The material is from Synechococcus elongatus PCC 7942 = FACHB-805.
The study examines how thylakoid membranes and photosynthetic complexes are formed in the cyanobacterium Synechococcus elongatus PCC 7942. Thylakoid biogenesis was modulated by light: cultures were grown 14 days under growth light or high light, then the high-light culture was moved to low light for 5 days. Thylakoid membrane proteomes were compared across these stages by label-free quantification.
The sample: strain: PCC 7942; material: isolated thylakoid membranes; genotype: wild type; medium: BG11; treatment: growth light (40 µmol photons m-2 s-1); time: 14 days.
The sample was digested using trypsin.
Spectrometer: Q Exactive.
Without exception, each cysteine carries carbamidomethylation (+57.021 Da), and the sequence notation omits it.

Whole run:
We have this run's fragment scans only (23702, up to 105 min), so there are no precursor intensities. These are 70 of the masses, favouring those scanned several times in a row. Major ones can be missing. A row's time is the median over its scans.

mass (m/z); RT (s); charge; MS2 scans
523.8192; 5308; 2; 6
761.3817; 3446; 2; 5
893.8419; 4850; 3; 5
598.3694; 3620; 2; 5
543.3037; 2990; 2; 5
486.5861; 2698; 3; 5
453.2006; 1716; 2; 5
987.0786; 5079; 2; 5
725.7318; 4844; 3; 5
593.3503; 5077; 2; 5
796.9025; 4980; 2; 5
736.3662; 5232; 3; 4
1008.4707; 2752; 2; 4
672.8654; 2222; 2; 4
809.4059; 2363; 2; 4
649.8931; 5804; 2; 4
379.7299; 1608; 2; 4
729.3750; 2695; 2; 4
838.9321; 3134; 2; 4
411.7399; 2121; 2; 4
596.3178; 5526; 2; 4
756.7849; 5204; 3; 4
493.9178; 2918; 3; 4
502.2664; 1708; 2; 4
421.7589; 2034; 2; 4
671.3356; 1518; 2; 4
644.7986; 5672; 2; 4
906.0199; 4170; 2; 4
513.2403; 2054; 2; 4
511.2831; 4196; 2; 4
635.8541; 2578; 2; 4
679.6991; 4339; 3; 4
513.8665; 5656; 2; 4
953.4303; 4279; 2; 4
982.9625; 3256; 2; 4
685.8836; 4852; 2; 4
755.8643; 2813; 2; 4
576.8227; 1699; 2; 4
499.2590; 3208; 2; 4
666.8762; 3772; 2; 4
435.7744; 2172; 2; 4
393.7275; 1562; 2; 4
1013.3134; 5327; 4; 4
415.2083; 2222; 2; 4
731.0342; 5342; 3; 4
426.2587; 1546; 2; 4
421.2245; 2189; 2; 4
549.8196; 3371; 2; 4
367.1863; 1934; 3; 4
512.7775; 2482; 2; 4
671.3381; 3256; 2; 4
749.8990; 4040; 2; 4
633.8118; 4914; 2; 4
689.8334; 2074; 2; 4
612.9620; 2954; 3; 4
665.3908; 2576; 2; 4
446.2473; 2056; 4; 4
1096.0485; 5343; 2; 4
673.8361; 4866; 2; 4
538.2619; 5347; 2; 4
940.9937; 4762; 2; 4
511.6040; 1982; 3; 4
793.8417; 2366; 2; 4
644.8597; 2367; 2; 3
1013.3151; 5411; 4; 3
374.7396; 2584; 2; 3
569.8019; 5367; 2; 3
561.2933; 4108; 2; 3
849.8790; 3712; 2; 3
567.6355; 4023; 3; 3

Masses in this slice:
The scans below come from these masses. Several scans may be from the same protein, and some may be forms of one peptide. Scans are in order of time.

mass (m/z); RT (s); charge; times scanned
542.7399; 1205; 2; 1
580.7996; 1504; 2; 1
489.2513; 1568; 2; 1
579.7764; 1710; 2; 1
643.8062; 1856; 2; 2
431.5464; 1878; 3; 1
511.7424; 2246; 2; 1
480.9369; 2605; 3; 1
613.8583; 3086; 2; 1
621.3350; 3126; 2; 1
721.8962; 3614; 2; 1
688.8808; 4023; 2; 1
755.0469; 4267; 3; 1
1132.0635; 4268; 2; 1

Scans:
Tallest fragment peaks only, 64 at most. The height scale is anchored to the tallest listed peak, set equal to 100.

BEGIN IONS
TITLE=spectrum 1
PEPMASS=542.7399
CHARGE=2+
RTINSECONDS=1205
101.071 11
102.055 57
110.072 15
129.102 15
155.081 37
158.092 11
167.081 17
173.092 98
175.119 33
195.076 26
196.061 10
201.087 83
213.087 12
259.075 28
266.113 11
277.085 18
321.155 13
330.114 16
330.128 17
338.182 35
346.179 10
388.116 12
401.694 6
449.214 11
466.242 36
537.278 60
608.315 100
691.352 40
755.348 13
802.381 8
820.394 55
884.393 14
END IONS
Peak assignments: imm Q 101.071, imm E 102.055, y(1)-17 158.092, a(2) 173.092, y(1) 175.119, b(2) 201.087, int EM[+15.9949]-18 259.075, int EM[+15.9949] 277.085, y(2)-17 321.155, b(3) 330.128, y(2) 338.182, y(3)-17 449.214, y(3) 466.242, y(4) 537.278, y(5) 608.315, y(6)-64 691.352, y(6) 755.348, y(7)-64 820.394, y(7) 884.393
Candidates, best first:
- AEEM[+15.9949]AAQYR	99%

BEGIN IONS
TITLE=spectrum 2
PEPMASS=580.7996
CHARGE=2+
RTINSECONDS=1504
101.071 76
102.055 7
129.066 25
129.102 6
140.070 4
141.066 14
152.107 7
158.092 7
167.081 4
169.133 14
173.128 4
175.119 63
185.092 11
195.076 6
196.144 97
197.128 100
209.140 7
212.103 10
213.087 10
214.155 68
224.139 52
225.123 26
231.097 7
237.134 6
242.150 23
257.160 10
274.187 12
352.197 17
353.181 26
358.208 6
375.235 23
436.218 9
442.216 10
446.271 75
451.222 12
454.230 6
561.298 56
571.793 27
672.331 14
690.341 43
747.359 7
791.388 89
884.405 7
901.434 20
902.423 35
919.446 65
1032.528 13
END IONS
Peak assignments: a(1) 101.071, imm E 102.055, y(1)-17 158.092, y(1) 175.119, int TE-18 213.087, a(2) 214.155, b(2)-18 224.139, b(2)-17 225.123, int TE 231.097, b(2) 242.150, y(2)-17 257.160, y(2) 274.187, b(3)-18 352.197, b(3)-17 353.181, y(3)-17 358.208, y(3) 375.235, y(4) 446.271, y(8)-18^2 451.222, b(4)-17 454.230, y(5) 561.298, precursor-18^2 571.793, y(6)-18 672.331, y(6) 690.341, y(7) 791.388, y(8)-18 901.434, y(8)-17 902.423, y(8) 919.446, y(9) 1032.528
Candidates, best first:
- QLQTEDATVR	99%

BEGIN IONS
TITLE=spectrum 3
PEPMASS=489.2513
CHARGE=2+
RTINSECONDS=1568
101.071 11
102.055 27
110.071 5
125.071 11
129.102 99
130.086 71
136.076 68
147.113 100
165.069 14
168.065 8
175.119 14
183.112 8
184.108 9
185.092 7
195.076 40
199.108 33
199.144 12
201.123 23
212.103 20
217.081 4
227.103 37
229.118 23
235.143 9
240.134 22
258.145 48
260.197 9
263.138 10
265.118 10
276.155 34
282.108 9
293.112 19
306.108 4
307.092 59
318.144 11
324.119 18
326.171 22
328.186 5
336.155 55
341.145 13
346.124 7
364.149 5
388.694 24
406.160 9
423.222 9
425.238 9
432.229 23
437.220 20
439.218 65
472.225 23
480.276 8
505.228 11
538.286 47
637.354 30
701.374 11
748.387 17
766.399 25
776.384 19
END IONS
Peak assignments: imm E 102.055, y(1)-18 129.102, y(1)-17 130.086, imm Y 136.076, y(1) 147.113, a(2) 184.108, b(2)-17 195.076, int PE-28 199.108, int VV 199.144, int EV-28 201.123, b(2) 212.103, int PE 227.103, int EV 229.118, int VY-28 235.143, y(2)-18 258.145, int VY 263.138, int YE-28 265.118, y(2) 276.155, int YE 293.112, b(3)-17 324.119, int PEV 326.171, int EVV 328.186, b(3) 341.145, y(7)-18^2 423.222, int PEVV 425.238, y(7)^2 432.229, y(3) 439.218, y(4) 538.286, y(5) 637.354, y(6)-18 748.387, y(6) 766.399
Candidates, best first:
- NPEVVYEK	99%

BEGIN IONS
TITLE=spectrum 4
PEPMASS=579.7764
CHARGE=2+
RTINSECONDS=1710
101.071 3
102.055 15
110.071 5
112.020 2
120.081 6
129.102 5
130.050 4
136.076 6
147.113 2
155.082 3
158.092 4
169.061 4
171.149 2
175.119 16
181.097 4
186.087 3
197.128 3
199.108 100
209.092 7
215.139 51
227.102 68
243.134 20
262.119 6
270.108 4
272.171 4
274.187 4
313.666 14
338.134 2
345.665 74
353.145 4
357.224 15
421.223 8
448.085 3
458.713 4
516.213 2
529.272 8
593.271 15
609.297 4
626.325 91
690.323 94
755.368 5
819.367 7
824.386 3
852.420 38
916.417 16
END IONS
Peak assignments: imm E 102.055, int PG 155.082, y(1)-17 158.092, y(1) 175.119, int EP-28 199.108, int EP-18 209.092, a(2) 215.139, int EP 227.102, b(2) 243.134, int PGD 270.108, y(2) 274.187, y(6)-64^2 313.666, y(6)^2 345.665, y(3)-64 357.224, y(3) 421.223, y(8)^2 458.713, int PGDM[+15.9949]V 516.213, y(5)-64 529.272, y(5) 593.271, y(6)-64 626.325, y(6) 690.323, y(7)-64 755.368, y(7) 819.367, y(8)-64 852.420, y(8) 916.417
Candidates, best first:
- LEPEPGDM[+15.9949]VR	99%

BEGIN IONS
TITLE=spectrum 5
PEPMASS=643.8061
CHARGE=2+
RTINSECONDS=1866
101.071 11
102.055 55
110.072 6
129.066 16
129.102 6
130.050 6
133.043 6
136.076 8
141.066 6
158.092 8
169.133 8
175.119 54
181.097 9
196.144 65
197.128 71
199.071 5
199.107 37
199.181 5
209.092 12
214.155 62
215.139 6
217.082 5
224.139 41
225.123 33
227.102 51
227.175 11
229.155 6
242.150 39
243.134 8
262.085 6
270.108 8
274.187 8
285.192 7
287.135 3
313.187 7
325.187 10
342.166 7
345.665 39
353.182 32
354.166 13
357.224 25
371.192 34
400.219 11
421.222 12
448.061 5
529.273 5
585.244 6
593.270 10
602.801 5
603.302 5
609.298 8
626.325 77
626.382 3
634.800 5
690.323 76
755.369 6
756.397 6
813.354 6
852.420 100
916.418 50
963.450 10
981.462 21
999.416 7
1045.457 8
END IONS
Relative to scan 4, this peptide measures about 128.06 Da heavier. Shared peaks include scan 4's y(1), y(2), y(3), y(5), y(6), y(6)^2 and y(8). Shifted by that mass: scan 4's b(2) to 371.192 (b(3) here).
Peak assignments: a(1) 101.071, imm E 102.055, y(1)-17 158.092, y(1) 175.119, int EP-28 199.107, int EP-18 209.092, a(2) 214.155, int LE-28 215.139, b(2)-18 224.139, b(2)-17 225.123, int EP 227.102, b(2) 242.150, int LE 243.134, int PGD 270.108, y(2) 274.187, y(6)^2 345.665, b(3)-18 353.182, b(3)-17 354.166, y(3)-64 357.224, b(3) 371.192, y(3) 421.222, y(5)-64 529.273, y(5) 593.270, y(6)-64 626.325, precursor-18^2 634.800, y(6) 690.323, y(7)-64 755.369, y(8)-64 852.420, y(8) 916.418, y(9)-64 981.462, y(9) 1045.457
Candidates, best first:
- QLEPEPGDM[+15.9949]VR	99%

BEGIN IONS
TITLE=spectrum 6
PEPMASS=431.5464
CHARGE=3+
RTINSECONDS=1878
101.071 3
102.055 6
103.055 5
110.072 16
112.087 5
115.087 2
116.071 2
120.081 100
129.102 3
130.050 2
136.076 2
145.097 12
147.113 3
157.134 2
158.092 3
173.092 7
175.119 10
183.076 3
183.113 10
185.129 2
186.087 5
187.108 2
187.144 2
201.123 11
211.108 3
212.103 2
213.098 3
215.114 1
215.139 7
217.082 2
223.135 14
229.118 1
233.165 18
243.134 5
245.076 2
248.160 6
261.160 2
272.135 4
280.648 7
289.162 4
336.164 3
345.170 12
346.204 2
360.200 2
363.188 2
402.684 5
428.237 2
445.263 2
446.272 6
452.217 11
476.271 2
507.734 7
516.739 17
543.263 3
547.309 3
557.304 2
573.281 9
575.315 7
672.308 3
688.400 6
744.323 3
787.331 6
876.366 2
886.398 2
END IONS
Peak assignments: imm E 102.055, imm R-17 112.087, imm F 120.081, y(1)-17 158.092, y(1) 175.119, int EV-28 201.123, int EV-18 211.108, int LE-28 215.139, int DE-28 217.082, y(3)^2 223.135, int EV 229.118, a(2) 233.165, int LE 243.134, int DE 245.076, b(2) 261.160, y(2)-17 272.135, y(4)^2 280.648, y(2) 289.162, y(5)-18^2 336.164, y(5)^2 345.170, y(6)^2 402.684, y(3)-17 428.237, y(3) 445.263, y(7)^2 452.217, y(8)-18^2 507.734, y(8)^2 516.739, y(4)-17 543.263, y(9)^2 573.281, y(5)-17 672.308, y(6)-17 787.331, y(7)-17 886.398
Candidates, best first:
- FLEVDEDRNR	99%

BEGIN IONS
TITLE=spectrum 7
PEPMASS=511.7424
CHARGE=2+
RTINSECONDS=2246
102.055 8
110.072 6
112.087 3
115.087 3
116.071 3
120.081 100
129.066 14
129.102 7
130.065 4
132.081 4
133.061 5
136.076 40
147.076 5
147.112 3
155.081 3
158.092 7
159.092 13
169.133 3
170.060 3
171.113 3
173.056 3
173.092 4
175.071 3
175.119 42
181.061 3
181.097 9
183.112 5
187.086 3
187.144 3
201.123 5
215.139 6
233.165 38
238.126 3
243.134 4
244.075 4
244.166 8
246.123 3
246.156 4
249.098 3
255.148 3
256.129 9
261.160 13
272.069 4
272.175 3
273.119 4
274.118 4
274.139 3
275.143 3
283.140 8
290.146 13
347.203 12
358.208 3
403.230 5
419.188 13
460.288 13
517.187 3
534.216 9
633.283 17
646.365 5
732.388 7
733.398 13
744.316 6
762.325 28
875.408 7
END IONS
Peak assignments: imm E 102.055, imm R-17 112.087, imm F 120.081, y(1)-17 158.092, y(1) 175.119, int LE-28 215.139, a(2) 233.165, int LE 243.134, b(2) 261.160, y(2)-17 273.119, y(2) 290.146, y(3) 419.188, y(4)-17 517.187, y(4) 534.216, y(5) 633.283, y(6)-18 744.316, y(6) 762.325, y(7) 875.408
Candidates, best first:
- FLEVDEDR	99%

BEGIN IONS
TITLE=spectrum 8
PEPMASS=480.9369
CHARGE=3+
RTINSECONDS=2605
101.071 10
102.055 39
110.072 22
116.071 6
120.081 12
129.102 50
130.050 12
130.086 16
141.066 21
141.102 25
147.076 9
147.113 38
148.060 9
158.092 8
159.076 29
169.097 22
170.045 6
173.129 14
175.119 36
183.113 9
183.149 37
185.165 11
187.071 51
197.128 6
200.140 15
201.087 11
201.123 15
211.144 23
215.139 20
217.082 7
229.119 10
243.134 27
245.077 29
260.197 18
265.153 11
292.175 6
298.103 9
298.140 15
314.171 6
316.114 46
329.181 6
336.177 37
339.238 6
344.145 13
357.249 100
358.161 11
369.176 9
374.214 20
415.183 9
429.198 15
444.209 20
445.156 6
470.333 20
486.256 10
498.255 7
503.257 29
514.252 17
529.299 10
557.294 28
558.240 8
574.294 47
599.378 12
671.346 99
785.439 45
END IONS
Peak assignments: imm E 102.055, y(1)-18 129.102, y(1)-17 130.086, y(1) 147.113, b(2)-17 183.113, b(2) 200.140, y(2) 260.197, int GEE-18 298.103, int GEE 316.114, b(3) 329.181, y(3)-18 339.238, y(3) 357.249, int EDL 358.161, int VGEE 415.183, b(4) 444.209, y(4) 470.333, int KEDL 486.256, a(5) 529.299, b(5) 557.294, y(5) 599.378, y(7) 785.439
Candidates, best first:
- AKEDLVGEELPLK	99%
Likely co-fragmented peptide: LEADEVLPAEAQR, 3+, precursor 480.92. Ions: y(1) 175.119, b(2) 243.134, b(3) 314.171, y(3) 374.214, b(4) 429.198, y(4) 503.257, b(5) 558.240, y(5) 574.294, y(6) 671.346

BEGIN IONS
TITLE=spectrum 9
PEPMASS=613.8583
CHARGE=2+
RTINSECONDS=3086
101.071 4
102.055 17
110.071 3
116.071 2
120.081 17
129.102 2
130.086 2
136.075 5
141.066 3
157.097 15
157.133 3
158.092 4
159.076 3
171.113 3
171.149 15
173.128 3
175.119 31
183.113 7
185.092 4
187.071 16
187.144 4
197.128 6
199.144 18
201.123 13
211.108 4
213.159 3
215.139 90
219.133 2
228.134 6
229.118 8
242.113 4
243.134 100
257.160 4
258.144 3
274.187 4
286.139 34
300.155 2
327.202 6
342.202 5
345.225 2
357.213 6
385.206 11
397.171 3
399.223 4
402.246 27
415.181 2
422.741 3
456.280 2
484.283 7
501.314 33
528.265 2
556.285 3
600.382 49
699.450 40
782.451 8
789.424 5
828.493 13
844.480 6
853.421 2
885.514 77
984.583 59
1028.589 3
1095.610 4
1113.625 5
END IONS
Peak assignments: imm E 102.055, int VG-28 129.102, int VG 157.097, y(1)-17 158.092, int GE-28 159.076, int AV 171.113, int VV-28 171.149, y(1) 175.119, int GE 187.071, int VV 199.144, int EV-28 201.123, int EV-18 211.108, a(2) 215.139, int VGA 228.134, int EV 229.118, b(2) 243.134, y(2)-17 257.160, y(2) 274.187, int EVG 286.139, int VVGA 327.202, b(3) 342.202, y(3) 345.225, int VGEV 385.206, b(4) 399.223, y(4) 402.246, int EVGE 415.181, y(5)-17 484.283, y(5) 501.314, b(5) 528.265, y(6) 600.382, y(7) 699.450, y(8) 828.493, y(9) 885.514, y(10) 984.583, y(11)-18 1095.610, y(11) 1113.625
Candidates, best first:
- LEVGEVVVGAVR	99%

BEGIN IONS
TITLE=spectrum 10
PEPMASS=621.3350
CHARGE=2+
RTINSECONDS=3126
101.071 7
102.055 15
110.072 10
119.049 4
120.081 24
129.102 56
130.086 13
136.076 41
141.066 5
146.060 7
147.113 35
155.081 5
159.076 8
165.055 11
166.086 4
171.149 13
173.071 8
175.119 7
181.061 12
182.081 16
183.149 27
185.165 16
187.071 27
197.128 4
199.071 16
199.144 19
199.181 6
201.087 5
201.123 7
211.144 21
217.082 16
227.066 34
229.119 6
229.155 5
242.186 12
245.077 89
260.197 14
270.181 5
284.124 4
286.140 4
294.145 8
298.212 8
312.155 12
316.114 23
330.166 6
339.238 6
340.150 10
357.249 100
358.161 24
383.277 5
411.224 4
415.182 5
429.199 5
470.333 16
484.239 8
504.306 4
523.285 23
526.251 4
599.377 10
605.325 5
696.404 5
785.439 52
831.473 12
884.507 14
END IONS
Relative to scan 8, this peptide measures about 199.13 Da lighter. The peaks in common include scan 8's y(1), y(2), y(3), y(4), y(5) and y(7). Moved by the same mass: scan 8's b(4) to 245.077 (b(2) here), b(5) to 358.161 (b(3) here).
Peak assignments: a(1) 102.055, y(1)-18 129.102, y(1)-17 130.086, y(1) 147.113, int GE-28 159.076, int LP-28 183.149, int GE 187.071, int DL-28 201.123, int LP 211.144, a(2) 217.082, b(2)-18 227.066, int DL 229.119, y(2)-18 242.186, b(2) 245.077, y(2) 260.197, int LVG 270.181, int VGE 286.140, int GEE 316.114, a(3) 330.166, y(3)-18 339.238, b(3)-18 340.150, y(3) 357.249, b(3) 358.161, int VGEE 415.182, int GEEL 429.199, y(4) 470.333, y(5) 599.377, y(7) 785.439, y(8) 884.507
Candidates, best first:
- EDLVGEELPLK	99%

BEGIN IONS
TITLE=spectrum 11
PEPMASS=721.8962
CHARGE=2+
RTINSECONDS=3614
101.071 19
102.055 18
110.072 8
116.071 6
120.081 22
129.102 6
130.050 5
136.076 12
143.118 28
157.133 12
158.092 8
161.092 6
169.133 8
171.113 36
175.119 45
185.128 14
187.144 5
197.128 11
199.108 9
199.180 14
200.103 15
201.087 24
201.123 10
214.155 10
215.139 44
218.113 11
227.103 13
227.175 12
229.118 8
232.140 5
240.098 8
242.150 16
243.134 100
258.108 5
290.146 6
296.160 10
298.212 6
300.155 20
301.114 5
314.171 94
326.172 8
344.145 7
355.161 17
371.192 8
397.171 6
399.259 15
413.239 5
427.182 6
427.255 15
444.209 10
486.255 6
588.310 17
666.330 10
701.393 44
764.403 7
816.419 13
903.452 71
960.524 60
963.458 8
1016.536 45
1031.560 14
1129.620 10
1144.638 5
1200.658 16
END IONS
Peak assignments: imm Q 101.071, imm E 102.055, int LG-28 143.118, int AL-28 157.133, y(1)-17 158.092, int LG 171.113, y(1) 175.119, int AL 185.128, int LI-28 199.180, int EA 201.087, int IS 201.123, int LQ-28 214.155, a(2) 215.139, int LI 227.175, int DL 229.118, int LQ 242.150, b(2) 243.134, y(2) 290.146, b(3)-18 296.160, int ALI 298.212, b(3) 314.171, a(4) 399.259, b(4) 427.255, y(5) 588.310, y(6) 701.393, y(7) 816.419, y(8) 903.452, y(9) 1016.536, y(10) 1129.620, y(11) 1200.658
Candidates, best first:
- LEALISDLGLQDR	99%

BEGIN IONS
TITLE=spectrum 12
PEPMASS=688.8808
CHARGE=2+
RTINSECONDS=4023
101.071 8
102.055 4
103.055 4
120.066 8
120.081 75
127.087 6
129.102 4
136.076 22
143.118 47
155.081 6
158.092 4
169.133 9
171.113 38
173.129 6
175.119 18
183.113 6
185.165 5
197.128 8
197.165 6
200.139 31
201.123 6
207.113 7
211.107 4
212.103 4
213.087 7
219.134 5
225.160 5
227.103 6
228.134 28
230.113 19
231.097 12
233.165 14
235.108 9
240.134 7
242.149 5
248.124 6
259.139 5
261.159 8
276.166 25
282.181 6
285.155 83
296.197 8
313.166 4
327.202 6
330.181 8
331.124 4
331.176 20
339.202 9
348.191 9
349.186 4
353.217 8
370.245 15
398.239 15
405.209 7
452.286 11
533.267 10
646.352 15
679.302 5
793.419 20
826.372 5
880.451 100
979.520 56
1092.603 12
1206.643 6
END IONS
Peak assignments: imm Q 101.071, imm E 102.055, imm F 120.081, a(2) 143.118, y(1)-17 158.092, b(2) 171.113, y(1) 175.119, int LN-28 200.139, int SF-28 207.113, int ET-18 213.087, int LN 228.134, int ET 231.097, int FL-28 233.165, int SF 235.108, int LQ 242.149, y(2)-17 259.139, int FL 261.159, y(2) 276.166, b(3) 285.155, int NLV 327.202, int SFL-18 330.181, int SFL 348.191, a(4) 370.245, b(4) 398.239, y(3) 405.209, y(4) 533.267, y(5) 646.352, y(6) 793.419, y(7) 880.451, y(8) 979.520, y(9) 1092.603, y(10) 1206.643
Candidates, best first:
- GLNLVSFLQETR	99%

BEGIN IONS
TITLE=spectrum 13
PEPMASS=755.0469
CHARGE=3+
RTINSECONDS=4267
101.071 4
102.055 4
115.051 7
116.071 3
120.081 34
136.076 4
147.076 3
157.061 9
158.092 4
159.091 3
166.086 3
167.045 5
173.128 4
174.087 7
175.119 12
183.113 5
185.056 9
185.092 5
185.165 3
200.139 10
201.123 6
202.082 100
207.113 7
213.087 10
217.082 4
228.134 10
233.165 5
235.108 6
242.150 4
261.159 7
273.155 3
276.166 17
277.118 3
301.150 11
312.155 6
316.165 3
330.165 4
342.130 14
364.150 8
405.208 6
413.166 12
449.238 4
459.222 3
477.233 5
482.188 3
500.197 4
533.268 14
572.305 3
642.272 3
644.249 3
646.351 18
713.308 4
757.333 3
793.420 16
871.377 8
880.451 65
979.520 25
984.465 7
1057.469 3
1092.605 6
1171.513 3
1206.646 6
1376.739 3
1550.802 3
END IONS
Against scan 12, the neutral mass is about 886.37 Da heavier. Shared peaks include that scan's y(3), y(4), y(5), y(6), y(7), y(8), y(9) and y(10). Moved by the same mass: that scan's b(2) to 1057.469 (b(11) here), b(3) to 1171.513 (b(12) here).
Peak assignments: imm Q 101.071, imm E 102.055, imm F 120.081, y(1)-17 158.092, a(2) 174.087, y(1) 175.119, b(2)-17 185.056, int PD-28 185.092, int LN-28 200.139, b(2) 202.082, int SF-28 207.113, int PD 213.087, int LN 228.134, int FL-28 233.165, int SF 235.108, int LQ 242.150, int FL 261.159, a(3) 273.155, y(2) 276.166, b(3) 301.150, int VPD 312.155, int PDE 342.130, y(3) 405.208, int PDEA 413.166, int PDEAS 500.197, y(4) 533.268, b(6) 642.272, y(5) 646.351, b(7) 713.308, y(6) 793.420, y(7) 880.451, y(8) 979.520, b(11) 1057.469, y(9) 1092.605, b(12) 1171.513, y(10) 1206.646, y(14) 1550.802
Candidates, best first:
- SNVPDEASSGLNLVSFLQETR	99%

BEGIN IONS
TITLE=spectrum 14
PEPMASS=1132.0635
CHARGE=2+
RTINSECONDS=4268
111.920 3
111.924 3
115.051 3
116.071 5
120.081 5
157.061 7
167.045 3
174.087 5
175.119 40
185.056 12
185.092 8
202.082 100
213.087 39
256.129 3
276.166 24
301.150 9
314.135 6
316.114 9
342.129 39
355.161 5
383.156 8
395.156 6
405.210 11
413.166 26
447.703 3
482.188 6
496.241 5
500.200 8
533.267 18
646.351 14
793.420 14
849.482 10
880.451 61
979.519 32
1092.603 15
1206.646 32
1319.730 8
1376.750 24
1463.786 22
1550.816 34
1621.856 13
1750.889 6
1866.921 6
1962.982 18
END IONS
Same neutral mass as scan 13, at another charge and at about the same time. The peaks in common include that scan's y(4), y(5), y(6), y(7), y(8), y(9), y(10) and y(14).
Peak assignments: imm F 120.081, a(2) 174.087, y(1) 175.119, b(2)-17 185.056, int PD-28 185.092, b(2) 202.082, int PD 213.087, y(2) 276.166, b(3) 301.150, int DEA 316.114, int PDE 342.129, y(3) 405.210, int PDEA 413.166, int PDEAS 500.200, y(4) 533.267, y(5) 646.351, y(6) 793.420, y(7) 880.451, y(8) 979.519, y(9) 1092.603, y(10) 1206.646, y(11) 1319.730, y(12) 1376.750, y(13) 1463.786, y(14) 1550.816, y(15) 1621.856, y(16) 1750.889, y(18) 1962.982
Candidates, best first:
- SNVPDEASSGLNLVSFLQETR	99%

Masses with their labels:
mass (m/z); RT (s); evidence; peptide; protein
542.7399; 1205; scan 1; AEEM[+15.9949]AAQYR; rpsA
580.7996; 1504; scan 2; QLQTEDATVR; rpsA
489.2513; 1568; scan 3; NPEVVYEK; rpsA
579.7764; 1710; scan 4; LEPEPGDM[+15.9949]VR; rpsA
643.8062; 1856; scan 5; QLEPEPGDM[+15.9949]VR; rpsA
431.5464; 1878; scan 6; FLEVDEDRNR; rpsA
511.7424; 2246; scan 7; FLEVDEDR; rpsA
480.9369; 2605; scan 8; AKEDLVGEELPLK; rpsA
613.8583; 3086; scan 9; LEVGEVVVGAVR; rpsA
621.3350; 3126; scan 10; EDLVGEELPLK; rpsA
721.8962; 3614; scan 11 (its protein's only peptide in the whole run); LEALISDLGLQDR; Glycosyltransferase (Q31LY7) (rests on one peptide)
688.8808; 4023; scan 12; GLNLVSFLQETR; secE
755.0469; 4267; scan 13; SNVPDEASSGLNLVSFLQETR; secE
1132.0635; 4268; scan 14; SNVPDEASSGLNLVSFLQETR; secE

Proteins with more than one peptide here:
- Scans 1, 2, 3, 4, 5, 6, 7, 8, 9 and 10: 10 peptides of Small ribosomal subunit protein bS1 (rpsA, P46228). These scans cover residues 114-123, 155-177, 194-205 and 266-293 of its 307 residues.
- Scans 12, 13 and 14: 2 peptides of Protein translocase subunit SecE (secE, Q31QK1). These scans cover residues 13-33 of its 81 residues.